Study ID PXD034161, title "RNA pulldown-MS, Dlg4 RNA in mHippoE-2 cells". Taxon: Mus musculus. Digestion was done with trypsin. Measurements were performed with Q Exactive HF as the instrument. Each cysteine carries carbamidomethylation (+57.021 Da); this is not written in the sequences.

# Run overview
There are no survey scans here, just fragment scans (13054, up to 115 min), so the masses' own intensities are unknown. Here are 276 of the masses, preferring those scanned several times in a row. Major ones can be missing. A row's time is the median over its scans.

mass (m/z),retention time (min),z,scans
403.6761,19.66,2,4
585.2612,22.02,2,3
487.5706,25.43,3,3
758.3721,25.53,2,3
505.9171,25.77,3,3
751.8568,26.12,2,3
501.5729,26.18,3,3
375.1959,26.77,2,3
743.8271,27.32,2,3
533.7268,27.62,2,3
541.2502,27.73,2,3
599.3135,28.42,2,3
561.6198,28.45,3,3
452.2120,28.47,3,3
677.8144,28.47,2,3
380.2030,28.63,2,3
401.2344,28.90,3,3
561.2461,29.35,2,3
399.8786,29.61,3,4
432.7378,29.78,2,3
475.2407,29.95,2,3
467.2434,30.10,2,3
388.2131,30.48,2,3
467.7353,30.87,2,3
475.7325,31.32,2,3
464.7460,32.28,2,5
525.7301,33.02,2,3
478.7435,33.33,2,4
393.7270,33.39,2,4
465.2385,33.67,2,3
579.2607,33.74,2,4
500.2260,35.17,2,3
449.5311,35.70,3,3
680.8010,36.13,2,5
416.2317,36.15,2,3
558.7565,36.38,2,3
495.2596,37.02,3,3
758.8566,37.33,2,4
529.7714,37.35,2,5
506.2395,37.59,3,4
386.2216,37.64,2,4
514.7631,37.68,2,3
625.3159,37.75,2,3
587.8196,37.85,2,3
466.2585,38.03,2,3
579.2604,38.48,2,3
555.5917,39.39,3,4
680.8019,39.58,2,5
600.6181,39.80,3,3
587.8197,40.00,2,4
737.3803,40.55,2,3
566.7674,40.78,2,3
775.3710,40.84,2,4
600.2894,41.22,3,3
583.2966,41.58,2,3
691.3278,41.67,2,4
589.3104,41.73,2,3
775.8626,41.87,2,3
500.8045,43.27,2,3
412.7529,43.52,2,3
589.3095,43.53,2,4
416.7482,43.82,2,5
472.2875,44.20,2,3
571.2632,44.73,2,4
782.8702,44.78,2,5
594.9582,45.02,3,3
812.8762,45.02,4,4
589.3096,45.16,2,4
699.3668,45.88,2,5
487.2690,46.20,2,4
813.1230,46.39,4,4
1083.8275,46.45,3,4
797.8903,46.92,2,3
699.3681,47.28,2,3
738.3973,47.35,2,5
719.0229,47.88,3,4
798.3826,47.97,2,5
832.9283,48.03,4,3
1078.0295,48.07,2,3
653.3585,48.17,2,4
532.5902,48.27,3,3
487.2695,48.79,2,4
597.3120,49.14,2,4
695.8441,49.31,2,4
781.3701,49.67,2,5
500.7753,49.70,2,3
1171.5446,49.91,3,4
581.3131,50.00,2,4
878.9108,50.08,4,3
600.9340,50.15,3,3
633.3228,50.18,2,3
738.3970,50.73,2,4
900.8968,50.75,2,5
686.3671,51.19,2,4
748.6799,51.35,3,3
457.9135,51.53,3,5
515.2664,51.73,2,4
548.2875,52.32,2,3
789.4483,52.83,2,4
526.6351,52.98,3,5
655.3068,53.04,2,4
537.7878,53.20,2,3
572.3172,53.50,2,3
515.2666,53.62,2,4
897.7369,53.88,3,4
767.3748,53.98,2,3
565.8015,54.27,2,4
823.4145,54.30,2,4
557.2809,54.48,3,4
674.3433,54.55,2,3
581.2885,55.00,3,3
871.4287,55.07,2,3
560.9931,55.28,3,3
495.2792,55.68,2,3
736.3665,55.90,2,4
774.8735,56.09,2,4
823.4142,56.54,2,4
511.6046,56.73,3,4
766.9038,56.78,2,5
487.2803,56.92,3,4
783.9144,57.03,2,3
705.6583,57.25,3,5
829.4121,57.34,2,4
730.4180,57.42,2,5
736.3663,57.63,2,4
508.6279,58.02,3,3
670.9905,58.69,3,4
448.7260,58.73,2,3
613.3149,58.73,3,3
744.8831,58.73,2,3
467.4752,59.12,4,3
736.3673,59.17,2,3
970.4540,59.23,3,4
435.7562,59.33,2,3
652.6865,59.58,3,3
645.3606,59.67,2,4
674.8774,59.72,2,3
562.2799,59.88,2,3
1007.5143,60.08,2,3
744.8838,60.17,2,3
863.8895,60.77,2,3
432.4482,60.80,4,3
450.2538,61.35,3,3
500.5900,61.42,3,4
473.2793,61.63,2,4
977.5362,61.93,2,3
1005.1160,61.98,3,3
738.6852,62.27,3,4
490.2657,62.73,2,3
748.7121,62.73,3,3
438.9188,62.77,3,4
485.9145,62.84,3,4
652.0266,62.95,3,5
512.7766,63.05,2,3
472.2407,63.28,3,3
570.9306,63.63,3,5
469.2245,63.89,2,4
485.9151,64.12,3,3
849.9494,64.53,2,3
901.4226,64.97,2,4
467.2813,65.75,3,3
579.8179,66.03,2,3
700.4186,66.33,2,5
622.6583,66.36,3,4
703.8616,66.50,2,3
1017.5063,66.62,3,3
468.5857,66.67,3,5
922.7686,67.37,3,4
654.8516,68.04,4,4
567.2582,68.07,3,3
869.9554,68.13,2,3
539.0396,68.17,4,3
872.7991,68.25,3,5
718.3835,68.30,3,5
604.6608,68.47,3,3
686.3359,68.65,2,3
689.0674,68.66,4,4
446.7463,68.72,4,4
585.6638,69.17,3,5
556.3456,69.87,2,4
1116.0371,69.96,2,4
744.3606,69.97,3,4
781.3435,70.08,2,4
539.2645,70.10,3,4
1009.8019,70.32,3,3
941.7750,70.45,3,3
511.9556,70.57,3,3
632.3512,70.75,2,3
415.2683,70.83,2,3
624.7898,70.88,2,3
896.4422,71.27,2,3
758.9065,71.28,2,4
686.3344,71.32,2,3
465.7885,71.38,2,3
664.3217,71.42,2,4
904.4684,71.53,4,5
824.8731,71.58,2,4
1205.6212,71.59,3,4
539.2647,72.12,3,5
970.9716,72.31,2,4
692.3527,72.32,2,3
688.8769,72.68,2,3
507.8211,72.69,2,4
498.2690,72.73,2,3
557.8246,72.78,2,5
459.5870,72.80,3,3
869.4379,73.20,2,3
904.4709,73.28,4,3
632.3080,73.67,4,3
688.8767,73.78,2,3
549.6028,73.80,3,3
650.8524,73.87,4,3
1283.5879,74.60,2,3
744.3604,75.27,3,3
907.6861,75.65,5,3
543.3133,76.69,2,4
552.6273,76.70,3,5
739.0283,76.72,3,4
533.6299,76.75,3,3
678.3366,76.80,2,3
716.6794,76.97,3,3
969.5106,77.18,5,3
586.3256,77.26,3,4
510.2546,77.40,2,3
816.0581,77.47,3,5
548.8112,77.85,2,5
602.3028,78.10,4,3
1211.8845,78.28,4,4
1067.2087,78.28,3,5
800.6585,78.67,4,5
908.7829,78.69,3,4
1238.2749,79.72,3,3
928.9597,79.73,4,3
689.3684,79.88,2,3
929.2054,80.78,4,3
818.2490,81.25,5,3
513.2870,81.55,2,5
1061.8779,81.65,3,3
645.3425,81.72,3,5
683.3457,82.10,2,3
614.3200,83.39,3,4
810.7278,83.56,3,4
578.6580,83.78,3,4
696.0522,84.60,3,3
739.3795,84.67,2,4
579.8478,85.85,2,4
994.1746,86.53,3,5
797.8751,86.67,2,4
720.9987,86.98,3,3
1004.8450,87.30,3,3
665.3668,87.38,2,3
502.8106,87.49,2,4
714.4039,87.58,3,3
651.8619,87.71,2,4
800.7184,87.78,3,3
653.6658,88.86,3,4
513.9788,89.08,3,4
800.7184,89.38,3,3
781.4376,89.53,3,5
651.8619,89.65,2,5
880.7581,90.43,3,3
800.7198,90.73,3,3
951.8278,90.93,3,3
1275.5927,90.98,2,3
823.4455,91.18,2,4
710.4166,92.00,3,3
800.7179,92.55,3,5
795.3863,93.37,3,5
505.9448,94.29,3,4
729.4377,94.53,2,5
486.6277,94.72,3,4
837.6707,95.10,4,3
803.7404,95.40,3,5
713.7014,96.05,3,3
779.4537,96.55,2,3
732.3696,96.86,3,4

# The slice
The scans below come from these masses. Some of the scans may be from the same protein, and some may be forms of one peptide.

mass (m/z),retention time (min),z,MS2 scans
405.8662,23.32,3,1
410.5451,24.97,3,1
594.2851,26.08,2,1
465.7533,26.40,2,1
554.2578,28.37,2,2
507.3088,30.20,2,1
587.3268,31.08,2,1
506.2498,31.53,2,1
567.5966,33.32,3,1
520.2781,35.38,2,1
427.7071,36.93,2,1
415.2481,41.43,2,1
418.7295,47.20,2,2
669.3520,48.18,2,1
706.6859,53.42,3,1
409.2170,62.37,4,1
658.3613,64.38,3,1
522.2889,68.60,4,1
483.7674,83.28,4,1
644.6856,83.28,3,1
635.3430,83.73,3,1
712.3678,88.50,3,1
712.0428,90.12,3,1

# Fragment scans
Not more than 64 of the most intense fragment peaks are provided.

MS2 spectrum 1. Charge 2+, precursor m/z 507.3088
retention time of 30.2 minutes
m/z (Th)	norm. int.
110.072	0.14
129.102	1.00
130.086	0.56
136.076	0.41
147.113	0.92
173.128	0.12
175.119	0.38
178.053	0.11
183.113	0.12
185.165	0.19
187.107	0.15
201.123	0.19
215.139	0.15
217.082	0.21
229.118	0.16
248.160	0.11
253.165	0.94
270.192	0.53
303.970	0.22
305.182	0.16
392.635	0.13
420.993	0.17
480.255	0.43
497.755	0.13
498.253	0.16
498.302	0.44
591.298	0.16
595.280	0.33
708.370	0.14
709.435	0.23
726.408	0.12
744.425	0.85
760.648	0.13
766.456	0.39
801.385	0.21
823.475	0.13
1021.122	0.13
Explained peaks:
147.113 y1
248.160 y2
305.182 y3
744.425 y7
270.192 b2
709.435 b6
766.456 b7
129.102 y1-H2O
130.086 y1-NH3
726.408 y7-H2O
253.165 b2-NH3
498.302 parent-H2O^2
215.139 int(LT)
Interpretation: IRPLTQGTK - 0.99
Protein: R3H and coiled-coil domain-containing protein 1 (R3hcc1, Q8BSI6)

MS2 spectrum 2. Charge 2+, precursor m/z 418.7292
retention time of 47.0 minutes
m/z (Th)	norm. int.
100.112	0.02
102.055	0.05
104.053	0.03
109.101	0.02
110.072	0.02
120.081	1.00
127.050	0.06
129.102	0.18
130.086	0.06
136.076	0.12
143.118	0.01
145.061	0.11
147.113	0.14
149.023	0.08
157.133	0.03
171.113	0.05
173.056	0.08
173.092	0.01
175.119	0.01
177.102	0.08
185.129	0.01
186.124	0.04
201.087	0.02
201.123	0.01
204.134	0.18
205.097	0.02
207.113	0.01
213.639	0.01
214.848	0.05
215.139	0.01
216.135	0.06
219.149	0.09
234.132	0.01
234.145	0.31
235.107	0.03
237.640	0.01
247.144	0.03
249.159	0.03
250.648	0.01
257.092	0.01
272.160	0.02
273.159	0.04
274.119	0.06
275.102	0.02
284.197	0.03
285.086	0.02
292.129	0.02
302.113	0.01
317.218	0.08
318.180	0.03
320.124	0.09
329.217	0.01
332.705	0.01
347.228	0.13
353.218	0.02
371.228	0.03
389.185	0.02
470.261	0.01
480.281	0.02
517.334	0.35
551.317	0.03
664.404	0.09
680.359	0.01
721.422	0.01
Explained peaks:
147.113 y1
234.145 y2
347.228 y3
517.334 y5
664.404 y6
332.705 y6^2
721.422 y7
173.056 b2
320.124 b3
129.102 y1-H2O
130.086 y1-NH3
216.135 y2-H2O
329.217 y3-H2O
201.123 y4-NH3^2
302.113 b3-H2O
145.061 a2
292.129 a3
143.118 int(VA-CO)
157.133 int(AL-CO)
171.113 int(VA)
177.102 int(GF-CO)
185.129 int(AL)
205.097 int(GF)
219.149 int(FV-CO)
247.144 int(FV)
272.160 int(ALS)
284.197 int(VAL)
318.180 int(FVA)
371.228 int(VALS)
120.081 immonium F
Interpretation: DGFVALSK - 0.99
Protein: ATP-dependent RNA helicase DDX1 (Ddx1, Q91VR5)
Likely also present: MKEIAEAYLGK/3 at m/z 418.22, with y2 204.134, y3 317.218, b3 389.185, y4 480.281, y5 551.317, y6 680.359

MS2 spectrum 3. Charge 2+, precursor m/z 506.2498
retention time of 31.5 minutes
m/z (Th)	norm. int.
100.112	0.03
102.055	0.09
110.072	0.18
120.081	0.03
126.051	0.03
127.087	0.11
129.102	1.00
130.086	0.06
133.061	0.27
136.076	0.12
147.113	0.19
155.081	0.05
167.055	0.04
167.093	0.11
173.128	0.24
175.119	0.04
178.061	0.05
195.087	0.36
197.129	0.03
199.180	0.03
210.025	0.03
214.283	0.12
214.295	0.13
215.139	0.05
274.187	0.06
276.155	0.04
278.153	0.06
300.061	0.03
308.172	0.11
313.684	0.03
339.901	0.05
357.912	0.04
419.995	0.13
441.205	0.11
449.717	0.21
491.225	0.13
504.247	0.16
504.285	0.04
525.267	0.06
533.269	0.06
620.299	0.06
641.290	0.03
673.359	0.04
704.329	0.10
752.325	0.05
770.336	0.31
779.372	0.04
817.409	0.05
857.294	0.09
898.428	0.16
Explained peaks:
147.113 y1
278.153 y2
504.247 y4
704.329 y6
817.409 y7
195.087 b2
308.172 b3
129.102 y1-H2O
130.086 y1-NH3
167.093 a2
102.055 immonium E
110.072 immonium H
Interpretation: GHIAEPEMK - 0.99
Protein: U6 snRNA (guanine-N(2))-methyltransferase THUMPD2 (Thumpd2, Q9CZB3)

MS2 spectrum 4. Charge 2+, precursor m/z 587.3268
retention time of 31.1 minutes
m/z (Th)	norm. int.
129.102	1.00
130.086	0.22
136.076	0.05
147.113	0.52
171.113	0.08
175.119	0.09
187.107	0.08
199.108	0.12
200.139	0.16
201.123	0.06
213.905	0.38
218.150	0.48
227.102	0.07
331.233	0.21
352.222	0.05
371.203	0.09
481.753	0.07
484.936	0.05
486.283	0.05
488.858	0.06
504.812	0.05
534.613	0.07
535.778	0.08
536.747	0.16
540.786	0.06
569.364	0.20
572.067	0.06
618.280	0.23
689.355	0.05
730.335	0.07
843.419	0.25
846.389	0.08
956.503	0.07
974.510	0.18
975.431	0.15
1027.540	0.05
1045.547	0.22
Explained peaks:
147.113 y1
218.150 y2
331.233 y3
974.510 y9
1045.547 y10
200.139 b2
730.335 b7
843.419 b8
956.503 b9
1027.540 b10
129.102 y1-H2O
130.086 y1-NH3
201.123 y2-NH3
Interpretation: KAGENETIIAK - 0.99
Protein: U6 snRNA (guanine-N(2))-methyltransferase THUMPD2 (Thumpd2, Q9CZB3)

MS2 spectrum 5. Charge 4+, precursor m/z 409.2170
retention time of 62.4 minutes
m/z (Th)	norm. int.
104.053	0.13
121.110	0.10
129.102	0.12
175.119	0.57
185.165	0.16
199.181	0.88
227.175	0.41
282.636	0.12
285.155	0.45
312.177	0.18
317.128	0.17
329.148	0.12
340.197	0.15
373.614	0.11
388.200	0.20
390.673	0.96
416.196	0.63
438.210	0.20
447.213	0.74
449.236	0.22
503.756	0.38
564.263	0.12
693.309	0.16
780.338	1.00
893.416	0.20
Explained peaks:
175.119 y1
312.177 y2
449.236 y3
564.263 y4
282.636 y4^2
693.309 y5
780.338 y6
390.673 y6^2
893.416 y7
447.213 y7^2
503.756 y8^2
285.155 b4
416.196 b5
438.210 y7-H2O^2
129.102 a2
388.200 a5
199.181 int(LL-CO)
227.175 int(LL)
317.128 int(GGAM)
104.053 immonium M
Interpretation: VGGAMVLLLSEDHHR - 0.99
Protein: U6 snRNA (guanine-N(2))-methyltransferase THUMPD2 (Thumpd2, Q9CZB3)

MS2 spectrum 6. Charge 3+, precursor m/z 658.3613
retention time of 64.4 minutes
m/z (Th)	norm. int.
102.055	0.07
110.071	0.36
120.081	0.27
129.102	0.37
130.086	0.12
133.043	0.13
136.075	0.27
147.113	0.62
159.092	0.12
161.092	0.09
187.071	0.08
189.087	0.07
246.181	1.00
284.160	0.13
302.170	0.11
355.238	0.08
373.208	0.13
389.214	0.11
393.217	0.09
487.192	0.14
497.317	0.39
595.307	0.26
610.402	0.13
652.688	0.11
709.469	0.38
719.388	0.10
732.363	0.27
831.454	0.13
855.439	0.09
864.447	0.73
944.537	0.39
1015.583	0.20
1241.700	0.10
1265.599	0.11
Explained peaks:
147.113 y1
246.181 y2
595.307 y5
732.363 y6
497.317 b4
610.402 b5
709.469 b6
355.238 b6^2
1241.700 b11
864.447 b15^2
129.102 y1-H2O
130.086 y1-NH3
855.439 b15-H2O^2
652.688 parent-NH3^3
487.192 int(HSFD)
110.071 immonium H
120.081 immonium F
133.043 immonium C(cam)
Interpretation: RLQVIVCSATLHSFDVK - 0.90
Protein: ATP-dependent RNA helicase DDX1 (Ddx1, Q91VR5)
Likely also present: TSIAIDTIINQK/2 at m/z 658.87, with b2 189.087, b3 302.170, b4 373.208, y3 389.214, y7 831.454, y8 944.537

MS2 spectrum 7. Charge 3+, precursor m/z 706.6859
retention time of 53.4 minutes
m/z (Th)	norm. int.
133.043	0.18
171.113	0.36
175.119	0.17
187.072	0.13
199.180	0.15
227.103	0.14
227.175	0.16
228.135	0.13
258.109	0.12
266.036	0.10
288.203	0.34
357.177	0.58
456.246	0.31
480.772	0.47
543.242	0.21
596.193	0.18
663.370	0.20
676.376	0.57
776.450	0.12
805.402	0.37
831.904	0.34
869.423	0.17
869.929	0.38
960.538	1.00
Explained peaks:
663.370 y6
776.450 y7
960.538 y9
480.772 y9^2
831.904 y15^2
171.113 b2
228.135 b3
357.177 b4
456.246 b5
187.072 int(GE)
227.103 int(PE)
258.109 int(AGE)
543.242 int(PESTQ)
133.043 immonium C(cam)
Interpretation: VAGEVPESTQCPSLTSLNTK - 0.90
Protein: Apoptosis-enhancing nuclease (Aen, Q9CZI9)

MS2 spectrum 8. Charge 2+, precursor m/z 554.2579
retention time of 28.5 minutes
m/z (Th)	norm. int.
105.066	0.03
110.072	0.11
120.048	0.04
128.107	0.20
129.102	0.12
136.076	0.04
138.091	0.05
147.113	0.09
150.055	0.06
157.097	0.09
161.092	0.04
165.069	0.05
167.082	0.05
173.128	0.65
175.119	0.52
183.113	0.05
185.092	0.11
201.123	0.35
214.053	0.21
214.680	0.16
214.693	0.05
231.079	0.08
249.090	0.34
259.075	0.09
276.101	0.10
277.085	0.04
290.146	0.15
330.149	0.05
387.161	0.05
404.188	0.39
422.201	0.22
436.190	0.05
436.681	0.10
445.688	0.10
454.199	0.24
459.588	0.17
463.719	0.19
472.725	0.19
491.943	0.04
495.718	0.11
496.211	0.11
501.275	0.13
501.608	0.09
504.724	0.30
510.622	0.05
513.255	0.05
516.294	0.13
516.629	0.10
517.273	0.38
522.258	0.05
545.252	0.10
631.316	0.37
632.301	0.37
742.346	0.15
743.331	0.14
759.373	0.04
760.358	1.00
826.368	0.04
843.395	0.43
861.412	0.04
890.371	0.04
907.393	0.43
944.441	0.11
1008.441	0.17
Explained peaks: nothing assigned
Interpretation: no confident match

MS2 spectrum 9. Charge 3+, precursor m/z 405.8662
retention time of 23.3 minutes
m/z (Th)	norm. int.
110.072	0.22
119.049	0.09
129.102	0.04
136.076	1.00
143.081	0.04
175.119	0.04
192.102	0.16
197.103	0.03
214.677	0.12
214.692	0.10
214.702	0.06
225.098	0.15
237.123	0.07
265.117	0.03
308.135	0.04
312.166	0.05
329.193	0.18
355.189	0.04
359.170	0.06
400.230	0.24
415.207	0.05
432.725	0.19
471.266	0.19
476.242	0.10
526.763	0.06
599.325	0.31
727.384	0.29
Explained peaks:
175.119 y1
329.193 y3
400.230 y4
471.266 y5
599.325 y7
727.384 y8
432.725 y9^2
476.242 y10^2
526.763 y11^2
265.117 b2
312.166 y3-NH3
237.123 a2
143.081 int(AA)
197.103 int(SH-CO)
225.098 int(SH)
110.072 immonium H
136.076 immonium Y
Interpretation: YTSHQGAAAGPR - 0.99
Protein: R3H and coiled-coil domain-containing protein 1 (R3hcc1, Q8BSI6)

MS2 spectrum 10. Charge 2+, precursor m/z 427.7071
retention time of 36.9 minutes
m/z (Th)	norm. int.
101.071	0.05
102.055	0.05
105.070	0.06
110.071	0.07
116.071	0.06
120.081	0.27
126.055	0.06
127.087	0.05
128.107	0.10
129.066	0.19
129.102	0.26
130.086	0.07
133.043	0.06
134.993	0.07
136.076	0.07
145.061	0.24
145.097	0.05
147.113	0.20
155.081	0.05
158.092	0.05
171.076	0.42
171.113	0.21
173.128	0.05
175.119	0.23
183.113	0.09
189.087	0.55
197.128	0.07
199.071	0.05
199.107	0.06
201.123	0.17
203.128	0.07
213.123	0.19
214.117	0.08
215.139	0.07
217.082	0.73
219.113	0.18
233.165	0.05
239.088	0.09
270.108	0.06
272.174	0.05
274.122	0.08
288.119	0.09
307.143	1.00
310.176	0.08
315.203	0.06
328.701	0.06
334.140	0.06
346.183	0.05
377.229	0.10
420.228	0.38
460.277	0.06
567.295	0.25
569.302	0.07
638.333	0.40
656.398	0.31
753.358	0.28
Explained peaks:
147.113 y1
307.143 y2
420.228 y3
567.295 y4
638.333 y5
753.358 y6
217.082 b2
288.119 b3
129.102 y1-H2O
130.086 y1-NH3
199.071 b2-H2O
270.108 b3-H2O
189.087 a2
219.113 int(AF)
274.122 int(IC)
334.140 int(DAF)
120.081 immonium F
133.043 immonium C(cam)
Interpretation: TDAFICK - 0.99
Protein: U6 snRNA (guanine-N(2))-methyltransferase THUMPD2 (Thumpd2, Q9CZB3)

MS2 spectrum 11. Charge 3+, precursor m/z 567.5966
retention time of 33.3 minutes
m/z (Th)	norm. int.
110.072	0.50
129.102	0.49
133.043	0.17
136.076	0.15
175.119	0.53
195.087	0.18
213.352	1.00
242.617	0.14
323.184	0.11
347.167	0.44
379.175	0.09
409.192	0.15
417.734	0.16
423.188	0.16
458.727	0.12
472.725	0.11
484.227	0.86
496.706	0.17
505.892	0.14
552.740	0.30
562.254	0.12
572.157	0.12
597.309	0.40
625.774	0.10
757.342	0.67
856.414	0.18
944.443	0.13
Explained peaks:
175.119 y1
347.167 y3
484.227 y4
242.617 y4^2
597.309 y5
757.342 y6
379.175 y6^2
856.414 y7
625.774 y10^2
505.892 y12^3
323.184 b3
423.188 b7^2
944.443 b8
472.725 b8^2
552.740 b9^2
195.087 int(GH)
110.072 immonium H
133.043 immonium C(cam)
Interpretation: KGHQFSCVCLHGDR - 0.99
Protein: ATP-dependent RNA helicase DDX1 (Ddx1, Q91VR5)

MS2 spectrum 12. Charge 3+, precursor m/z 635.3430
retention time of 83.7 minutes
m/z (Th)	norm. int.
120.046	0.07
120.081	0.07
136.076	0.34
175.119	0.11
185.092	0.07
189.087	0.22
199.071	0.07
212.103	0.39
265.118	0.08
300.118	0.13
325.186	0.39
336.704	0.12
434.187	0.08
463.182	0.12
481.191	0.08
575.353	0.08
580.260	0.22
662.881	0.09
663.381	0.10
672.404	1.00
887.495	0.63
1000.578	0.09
Explained peaks:
175.119 y1
575.353 y5
672.404 y6
336.704 y6^2
887.495 y8
1000.578 y9
662.881 y12^2
481.191 b4
580.260 b5
199.071 b2-H2O
300.118 b3-H2O
463.182 b4-H2O
189.087 a2
185.092 int(PS)
212.103 int(PN)
265.118 int(TY)
325.186 int(PNL)
136.076 immonium Y
663.381 y12^2 iso1
Interpretation: DTTYVPNLLSQPSSLIR - 0.90
Protein: Apoptosis-enhancing nuclease (Aen, Q9CZI9)

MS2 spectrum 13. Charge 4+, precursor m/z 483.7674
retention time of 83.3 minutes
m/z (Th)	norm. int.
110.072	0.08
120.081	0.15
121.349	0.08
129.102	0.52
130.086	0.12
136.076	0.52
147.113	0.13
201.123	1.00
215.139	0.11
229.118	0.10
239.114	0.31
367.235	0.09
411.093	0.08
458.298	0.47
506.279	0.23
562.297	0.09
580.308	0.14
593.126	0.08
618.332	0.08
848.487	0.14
Explained peaks:
147.113 y1
458.298 y4
367.235 y6^2
848.487 y7
506.279 y8^2
229.118 b2
580.308 b5
129.102 y1-H2O
130.086 y1-NH3
618.332 y10-H2O^2
562.297 b5-H2O
201.123 a2
215.139 int(LT)
239.114 int(TH)
110.072 immonium H
120.081 immonium F
136.076 immonium Y
Interpretation: DLTHLVEIYDFKPTLK - 0.90
Protein: R3H and coiled-coil domain-containing protein 1 (R3hcc1, Q8BSI6)

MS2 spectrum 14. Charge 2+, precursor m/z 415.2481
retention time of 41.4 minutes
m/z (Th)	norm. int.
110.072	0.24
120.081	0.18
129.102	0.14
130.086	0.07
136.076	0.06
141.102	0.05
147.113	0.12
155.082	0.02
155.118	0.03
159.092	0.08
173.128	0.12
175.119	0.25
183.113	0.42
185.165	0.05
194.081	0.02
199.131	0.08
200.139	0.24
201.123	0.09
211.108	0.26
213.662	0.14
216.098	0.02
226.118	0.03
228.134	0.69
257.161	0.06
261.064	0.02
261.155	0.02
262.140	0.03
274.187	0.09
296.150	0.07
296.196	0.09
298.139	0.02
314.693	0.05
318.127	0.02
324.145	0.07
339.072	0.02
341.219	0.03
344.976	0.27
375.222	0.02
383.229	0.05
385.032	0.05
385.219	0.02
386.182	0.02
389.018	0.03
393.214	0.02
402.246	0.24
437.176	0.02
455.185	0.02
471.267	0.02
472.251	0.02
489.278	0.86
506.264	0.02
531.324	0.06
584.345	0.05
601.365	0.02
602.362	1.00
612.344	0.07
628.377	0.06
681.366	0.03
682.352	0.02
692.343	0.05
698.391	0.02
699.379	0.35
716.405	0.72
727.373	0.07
Explained peaks:
175.119 y1
274.187 y2
402.246 y3
489.278 y4
602.362 y5
716.405 y6
228.134 b2
341.219 b3
257.161 y2-NH3
385.219 y3-NH3
471.267 y4-H2O
472.251 y4-NH3
584.345 y5-H2O
698.391 y6-H2O
699.379 y6-NH3
211.108 b2-NH3
200.139 a2
173.128 int(LS-CO)
183.113 int(LS-H2O)
201.123 int(LS)
216.098 int(SQ)
Interpretation: LNLSQVR - 0.99
Protein: ATP-dependent RNA helicase DDX1 (Ddx1, Q91VR5)

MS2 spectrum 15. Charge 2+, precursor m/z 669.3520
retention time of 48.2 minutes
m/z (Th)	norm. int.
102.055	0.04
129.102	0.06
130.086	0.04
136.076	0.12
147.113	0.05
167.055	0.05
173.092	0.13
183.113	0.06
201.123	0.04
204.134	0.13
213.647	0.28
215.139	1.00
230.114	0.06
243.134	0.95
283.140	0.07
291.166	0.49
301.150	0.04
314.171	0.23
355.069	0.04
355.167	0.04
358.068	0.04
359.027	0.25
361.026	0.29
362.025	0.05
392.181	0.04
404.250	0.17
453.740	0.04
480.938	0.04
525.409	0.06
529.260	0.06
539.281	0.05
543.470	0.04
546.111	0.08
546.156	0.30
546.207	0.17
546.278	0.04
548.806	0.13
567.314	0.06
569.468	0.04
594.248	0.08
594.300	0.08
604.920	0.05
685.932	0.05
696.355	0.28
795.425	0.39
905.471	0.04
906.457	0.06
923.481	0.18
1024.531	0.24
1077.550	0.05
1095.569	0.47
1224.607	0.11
Explained peaks:
147.113 y1
204.134 y2
291.166 y3
404.250 y4
567.314 y5
696.355 y6
795.425 y7
923.481 y8
1024.531 y9
1095.569 y10
1224.607 y11
243.134 b2
314.171 b3
129.102 y1-H2O
130.086 y1-NH3
905.471 y8-H2O
906.457 y8-NH3
1077.550 y10-H2O
539.281 y10-H2O^2
215.139 a2
173.092 int(AT)
183.113 int(IS-H2O)
201.123 int(IS)
230.114 int(TQ)
283.140 int(ATQ-H2O)
301.150 int(ATQ)
392.181 int(VEY)
102.055 immonium E
136.076 immonium Y
Interpretation: LEATQVEYISGK - 0.99
Protein: U6 snRNA (guanine-N(2))-methyltransferase THUMPD2 (Thumpd2, Q9CZB3)

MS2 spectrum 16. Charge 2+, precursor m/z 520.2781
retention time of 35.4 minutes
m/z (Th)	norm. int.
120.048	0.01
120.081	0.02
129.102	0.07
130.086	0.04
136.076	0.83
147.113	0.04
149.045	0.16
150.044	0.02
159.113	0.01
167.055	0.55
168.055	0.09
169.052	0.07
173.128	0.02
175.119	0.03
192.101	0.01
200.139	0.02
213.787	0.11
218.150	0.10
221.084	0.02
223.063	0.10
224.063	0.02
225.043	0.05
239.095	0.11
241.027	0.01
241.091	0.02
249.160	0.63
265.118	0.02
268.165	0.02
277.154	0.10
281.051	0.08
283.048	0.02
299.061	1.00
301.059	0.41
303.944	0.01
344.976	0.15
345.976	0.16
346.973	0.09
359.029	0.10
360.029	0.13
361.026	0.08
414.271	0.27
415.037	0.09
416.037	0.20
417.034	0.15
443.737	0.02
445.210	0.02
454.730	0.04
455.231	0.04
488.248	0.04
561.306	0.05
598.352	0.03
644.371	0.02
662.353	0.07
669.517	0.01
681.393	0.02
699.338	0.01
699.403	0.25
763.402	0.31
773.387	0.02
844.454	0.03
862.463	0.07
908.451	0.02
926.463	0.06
Explained peaks:
147.113 y1
218.150 y2
414.271 y4
561.306 y5
662.353 y6
763.402 y7
926.463 y8
277.154 b2
129.102 y1-H2O
130.086 y1-NH3
200.139 y2-H2O
598.352 y6-CH4SO
699.403 y7-CH4SO
862.463 y8-CH4SO
908.451 y8-H2O
454.730 y8-H2O^2
249.160 a2
268.165 int(PVA)
445.210 int(TM(ox)PV)
136.076 immonium Y
455.231 y8-H2O^2 iso1
Interpretation: LYTTM(ox)PVAK - 0.99
Protein: Eukaryotic translation initiation factor 3 subunit L (Eif3l, Q8QZY1)

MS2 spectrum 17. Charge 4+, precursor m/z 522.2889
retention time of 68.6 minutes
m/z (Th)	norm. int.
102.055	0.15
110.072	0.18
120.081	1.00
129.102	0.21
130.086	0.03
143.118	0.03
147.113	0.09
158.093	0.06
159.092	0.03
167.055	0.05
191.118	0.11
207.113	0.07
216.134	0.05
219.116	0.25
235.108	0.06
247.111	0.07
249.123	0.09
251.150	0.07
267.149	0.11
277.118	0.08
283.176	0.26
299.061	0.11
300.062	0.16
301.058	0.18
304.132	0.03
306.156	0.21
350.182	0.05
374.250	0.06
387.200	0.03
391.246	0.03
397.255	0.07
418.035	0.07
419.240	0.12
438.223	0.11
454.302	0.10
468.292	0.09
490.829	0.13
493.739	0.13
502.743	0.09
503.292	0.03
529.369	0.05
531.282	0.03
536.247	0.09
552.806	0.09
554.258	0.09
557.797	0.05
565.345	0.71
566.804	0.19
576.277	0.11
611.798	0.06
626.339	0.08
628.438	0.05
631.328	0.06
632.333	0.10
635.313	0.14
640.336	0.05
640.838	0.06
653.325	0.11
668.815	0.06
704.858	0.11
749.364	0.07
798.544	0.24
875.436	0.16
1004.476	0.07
Explained peaks:
147.113 y1
397.255 y3
468.292 y4
565.345 y5
283.176 y5^2
235.108 b2
531.282 b10^2
566.804 b11^2
640.336 b12^2
704.858 b13^2
129.102 y1-H2O
130.086 y1-NH3
557.797 b11-H2O^2
631.328 b12-H2O^2
207.113 a2
306.156 int(PAH)
419.240 int(IPAH)
102.055 immonium E
110.072 immonium H
120.081 immonium F
640.838 b12^2 iso1
Interpretation: FSKN(deam)GKDLGLAFEIPAHIK - 0.90
Protein: ATP-dependent RNA helicase DDX1 (Ddx1, Q91VR5)

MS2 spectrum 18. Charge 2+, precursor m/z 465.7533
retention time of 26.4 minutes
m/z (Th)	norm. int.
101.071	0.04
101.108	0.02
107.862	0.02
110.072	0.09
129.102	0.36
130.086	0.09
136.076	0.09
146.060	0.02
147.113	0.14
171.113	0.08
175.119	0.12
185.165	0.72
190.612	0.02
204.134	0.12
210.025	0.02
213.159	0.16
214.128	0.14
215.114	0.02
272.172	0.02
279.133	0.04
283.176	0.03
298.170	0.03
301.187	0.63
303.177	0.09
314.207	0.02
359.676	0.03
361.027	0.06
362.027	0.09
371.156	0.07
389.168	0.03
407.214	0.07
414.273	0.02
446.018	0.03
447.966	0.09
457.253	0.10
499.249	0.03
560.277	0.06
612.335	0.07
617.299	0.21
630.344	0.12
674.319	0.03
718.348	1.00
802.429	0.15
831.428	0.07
Explained peaks:
175.119 y1
303.177 y3
560.277 y5
617.299 y6
718.348 y7
359.676 y7^2
831.428 y8
213.159 b2
314.207 b3
214.128 y2-H2O
215.114 y2-NH3
407.214 y8-H2O^2
185.165 a2
101.071 immonium Q
Interpretation: VITGQEAGR - 0.99
Protein: U6 snRNA (guanine-N(2))-methyltransferase THUMPD2 (Thumpd2, Q9CZB3)
Likely also present: KSEATIPGK/2 at m/z 465.77, with y1 147.113, y2 204.134, y3 301.187, y4 414.273, b6 630.344, y8 802.429

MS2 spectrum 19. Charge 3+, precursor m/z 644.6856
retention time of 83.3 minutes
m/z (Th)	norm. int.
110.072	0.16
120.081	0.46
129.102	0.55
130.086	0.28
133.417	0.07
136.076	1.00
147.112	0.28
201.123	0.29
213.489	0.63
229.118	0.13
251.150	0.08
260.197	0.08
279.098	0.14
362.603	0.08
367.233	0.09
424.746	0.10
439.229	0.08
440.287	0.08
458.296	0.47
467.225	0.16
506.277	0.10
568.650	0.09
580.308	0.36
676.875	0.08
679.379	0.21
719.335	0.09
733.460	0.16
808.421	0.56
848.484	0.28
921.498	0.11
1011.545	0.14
The same neutral mass as scan 13, at another charge and at about the same time. The peaks in common include scan 13's b2, b5, y1, y4, y6^2, y7 and y8^2.
Explained peaks:
147.112 y1
260.197 y2
458.296 y4
733.460 y6
367.233 y6^2
848.484 y7
424.746 y7^2
1011.545 y8
506.277 y8^2
676.875 y11^2
568.650 y14^3
229.118 b2
467.225 b4
580.308 b5
679.379 b6
808.421 b7
921.498 b8
129.102 y1-H2O
130.086 y1-NH3
440.287 y4-H2O
201.123 a2
439.229 a4
251.150 int(HL)
279.098 int(YD)
110.072 immonium H
120.081 immonium F
136.076 immonium Y
Interpretation: DLTHLVEIYDFKPTLK - 0.99
Protein: R3H and coiled-coil domain-containing protein 1 (R3hcc1, Q8BSI6)

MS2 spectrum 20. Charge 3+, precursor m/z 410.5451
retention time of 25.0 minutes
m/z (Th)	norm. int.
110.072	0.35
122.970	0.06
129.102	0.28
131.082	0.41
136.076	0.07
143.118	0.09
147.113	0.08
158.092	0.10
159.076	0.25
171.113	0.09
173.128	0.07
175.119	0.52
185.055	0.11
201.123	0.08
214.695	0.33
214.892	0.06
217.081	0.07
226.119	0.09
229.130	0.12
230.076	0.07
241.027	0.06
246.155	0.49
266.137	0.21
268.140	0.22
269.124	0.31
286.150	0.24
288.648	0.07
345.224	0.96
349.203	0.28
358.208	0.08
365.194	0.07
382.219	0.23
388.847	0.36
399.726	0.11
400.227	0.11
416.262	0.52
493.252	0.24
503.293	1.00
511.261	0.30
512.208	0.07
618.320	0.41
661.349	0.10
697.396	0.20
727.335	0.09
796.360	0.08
Explained peaks:
175.119 y1
246.155 y2
345.224 y3
416.262 y4
503.293 y5
618.320 y6
286.150 b2
511.261 b4
727.335 b6
158.092 y1-NH3
229.130 y2-NH3
268.140 b2-H2O
269.124 b2-NH3
365.194 b3-H2O
493.252 b4-H2O
796.360 b7-H2O
131.082 int(SA-CO)
143.118 int(AV-CO)
159.076 int(SA)
171.113 int(AV)
217.081 int(TD)
226.119 int(PQ)
382.219 int(RPQ)
Interpretation: ERPQTDSAVAR - 0.99
Protein: R3H and coiled-coil domain-containing protein 1 (R3hcc1, Q8BSI6)

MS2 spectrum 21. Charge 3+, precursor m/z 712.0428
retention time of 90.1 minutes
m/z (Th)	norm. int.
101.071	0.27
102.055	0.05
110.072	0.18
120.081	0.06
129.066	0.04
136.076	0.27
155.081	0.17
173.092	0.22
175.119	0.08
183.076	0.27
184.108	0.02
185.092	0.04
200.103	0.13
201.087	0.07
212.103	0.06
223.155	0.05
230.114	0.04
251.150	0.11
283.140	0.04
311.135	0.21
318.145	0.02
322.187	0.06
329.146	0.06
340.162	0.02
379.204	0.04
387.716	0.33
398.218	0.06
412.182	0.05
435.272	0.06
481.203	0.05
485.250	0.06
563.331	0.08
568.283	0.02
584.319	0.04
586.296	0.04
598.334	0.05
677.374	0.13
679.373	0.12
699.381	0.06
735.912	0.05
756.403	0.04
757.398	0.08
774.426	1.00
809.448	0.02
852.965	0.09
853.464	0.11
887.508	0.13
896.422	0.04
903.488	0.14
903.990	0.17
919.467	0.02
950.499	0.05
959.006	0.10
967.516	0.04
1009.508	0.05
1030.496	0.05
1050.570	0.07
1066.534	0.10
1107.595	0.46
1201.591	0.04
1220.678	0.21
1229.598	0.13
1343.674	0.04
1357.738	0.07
Explained peaks:
175.119 y1
322.187 y2
435.272 y3
563.331 y4
677.374 y5
774.426 y6
387.716 y6^2
887.508 y7
1050.570 y8
1107.595 y9
1220.678 y10
1357.738 y11
679.373 y11^2
735.912 y12^2
809.448 y13^2
852.965 y14^2
903.488 y15^2
967.516 y16^2
201.087 b2
329.146 b3
757.398 y6-NH3
379.204 y6-NH3^2
959.006 y16-NH3^2
183.076 b2-H2O
311.135 b3-H2O
412.182 b4-H2O
896.422 b8-H2O
1009.508 b9-H2O
1066.534 b10-H2O
1229.598 b11-H2O
1343.674 b12-NH3
102.055 a1
173.092 a2
184.108 int(PN-CO)
200.103 int(AQ)
212.103 int(PN)
223.155 int(LH-CO)
230.114 int(QT)
251.150 int(LH)
340.162 int(PNQ)
398.218 int(FLH)
485.250 int(SFLH)
101.071 immonium Q
110.072 immonium H
120.081 immonium F
136.076 immonium Y
853.464 y14^2 iso1
903.990 y15^2 iso1
Interpretation: EAQTSFLHLGYLPNQLFR - 0.99
Protein: ATP-dependent RNA helicase DDX1 (Ddx1, Q91VR5)

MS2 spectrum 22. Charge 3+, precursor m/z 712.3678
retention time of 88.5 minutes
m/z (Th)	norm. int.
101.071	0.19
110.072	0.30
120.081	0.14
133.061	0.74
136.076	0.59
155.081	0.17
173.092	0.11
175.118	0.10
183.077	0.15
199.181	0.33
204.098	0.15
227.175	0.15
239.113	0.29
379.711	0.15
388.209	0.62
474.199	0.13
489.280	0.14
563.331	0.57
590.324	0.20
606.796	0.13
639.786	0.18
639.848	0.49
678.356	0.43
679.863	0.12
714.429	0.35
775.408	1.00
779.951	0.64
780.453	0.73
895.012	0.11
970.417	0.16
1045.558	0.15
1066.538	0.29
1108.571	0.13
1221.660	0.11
Compared with scan 21, this peptide measures about 0.97 Da heavier. Recurring here: scan 21's y1 and y4. Moved by the same mass, divided by the ion's charge: scan 21's y5 to 678.356, y6 to 775.408, y6^2 to 388.209, y9 to 1108.571, y10 to 1221.660.
Explained peaks:
175.118 y1
563.331 y4
678.356 y5
775.408 y6
388.209 y6^2
1108.571 y9
1221.660 y10
679.863 y11^2
183.077 b2-H2O
1066.538 b10-H2O
173.092 a2
101.071 immonium Q
110.072 immonium H
120.081 immonium F
136.076 immonium Y
Interpretation: EAQTSFLHLGYLPN(deam)QLFR - 0.85
Protein: ATP-dependent RNA helicase DDX1 (Ddx1, Q91VR5)

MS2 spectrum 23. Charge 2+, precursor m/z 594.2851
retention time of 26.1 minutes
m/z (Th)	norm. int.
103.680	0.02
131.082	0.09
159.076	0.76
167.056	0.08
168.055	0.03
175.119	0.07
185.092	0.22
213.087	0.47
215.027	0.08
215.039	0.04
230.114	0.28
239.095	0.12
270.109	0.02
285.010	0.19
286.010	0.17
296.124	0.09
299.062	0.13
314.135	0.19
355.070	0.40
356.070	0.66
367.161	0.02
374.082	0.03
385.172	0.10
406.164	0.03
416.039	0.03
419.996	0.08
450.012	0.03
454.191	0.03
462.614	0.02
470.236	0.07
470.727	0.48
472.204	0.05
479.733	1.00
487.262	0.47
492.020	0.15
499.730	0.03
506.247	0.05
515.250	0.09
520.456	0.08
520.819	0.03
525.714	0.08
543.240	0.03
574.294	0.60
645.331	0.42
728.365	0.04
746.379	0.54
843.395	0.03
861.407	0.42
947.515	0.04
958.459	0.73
Explained peaks:
175.119 y1
487.262 y4
574.294 y5
645.331 y6
746.379 y7
861.407 y8
958.459 y9
479.733 y9^2
515.250 y10^2
159.076 b2
230.114 b3
543.240 b6
470.236 y4-NH3
728.365 y7-H2O
843.395 y8-H2O
470.727 y9-H2O^2
506.247 y10-H2O^2
131.082 a2
185.092 int(SP)
213.087 int(PD)
296.124 int(PDT-H2O)
314.135 int(PDT)
385.172 int(APDT)
472.204 int(PDTAS)
Interpretation: TGAPDTASPSQR - 0.99
Protein: U6 snRNA (guanine-N(2))-methyltransferase THUMPD2 (Thumpd2, Q9CZB3)

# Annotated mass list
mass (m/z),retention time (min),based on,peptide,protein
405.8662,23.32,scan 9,YTSHQGAAAGPR,R3hcc1
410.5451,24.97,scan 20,ERPQTDSAVAR,R3hcc1
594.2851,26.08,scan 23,TGAPDTASPSQR,Thumpd2
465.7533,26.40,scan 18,VITGQEAGR,Thumpd2
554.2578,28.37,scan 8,unlabelled,-
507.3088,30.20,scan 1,IRPLTQGTK,R3hcc1
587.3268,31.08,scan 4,KAGENETIIAK,Thumpd2
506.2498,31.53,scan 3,GHIAEPEMK,Thumpd2
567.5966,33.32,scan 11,KGHQFSCVCLHGDR,Ddx1
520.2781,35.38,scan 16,LYTTM(ox)PVAK,Eif3l
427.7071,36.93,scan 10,TDAFICK,Thumpd2
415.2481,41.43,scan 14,LNLSQVR,Ddx1
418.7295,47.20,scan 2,DGFVALSK,Ddx1
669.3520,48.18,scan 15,LEATQVEYISGK,Thumpd2
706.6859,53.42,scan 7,VAGEVPESTQCPSLTSLNTK,Aen
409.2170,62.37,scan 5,VGGAMVLLLSEDHHR,Thumpd2
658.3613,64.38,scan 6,RLQVIVCSATLHSFDVK,Ddx1
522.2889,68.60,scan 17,FSKN(deam)GKDLGLAFEIPAHIK,Ddx1
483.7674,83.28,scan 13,DLTHLVEIYDFKPTLK,R3hcc1
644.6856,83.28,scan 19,DLTHLVEIYDFKPTLK,R3hcc1
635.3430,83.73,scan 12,DTTYVPNLLSQPSSLIR,Aen
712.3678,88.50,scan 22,EAQTSFLHLGYLPN(deam)QLFR,Ddx1
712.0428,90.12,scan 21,EAQTSFLHLGYLPNQLFR,Ddx1

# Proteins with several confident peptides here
- Scans 1, 9, 13, 19 and 20: 4 peptides of R3H and coiled-coil domain-containing protein 1 (R3hcc1, Q8BSI6). These scans cover residues 109-120, 362-377, 426-434 and 452-462 of its 488 residues.
- Scans 2, 6, 11, 14, 17, 21 and 22: 6 peptides of ATP-dependent RNA helicase DDX1 (Ddx1, Q91VR5). These scans cover residues 205-223, 253-260, 359-365, 400-416, 536-549 and 721-738 of its 740 residues.
- Scans 3, 4, 5, 10, 15, 18 and 23: 7 peptides of U6 snRNA (guanine-N(2))-methyltransferase THUMPD2 (Thumpd2, Q9CZB3). These scans cover residues 38-49, 136-146, 220-228, 400-414, 430-438, 446-457 and 486-492 of its 528 residues.
- Scans 7 and 12: 2 peptides of Apoptosis-enhancing nuclease (Aen, Q9CZI9). These scans cover residues 2-21 and 212-228 of its 336 residues.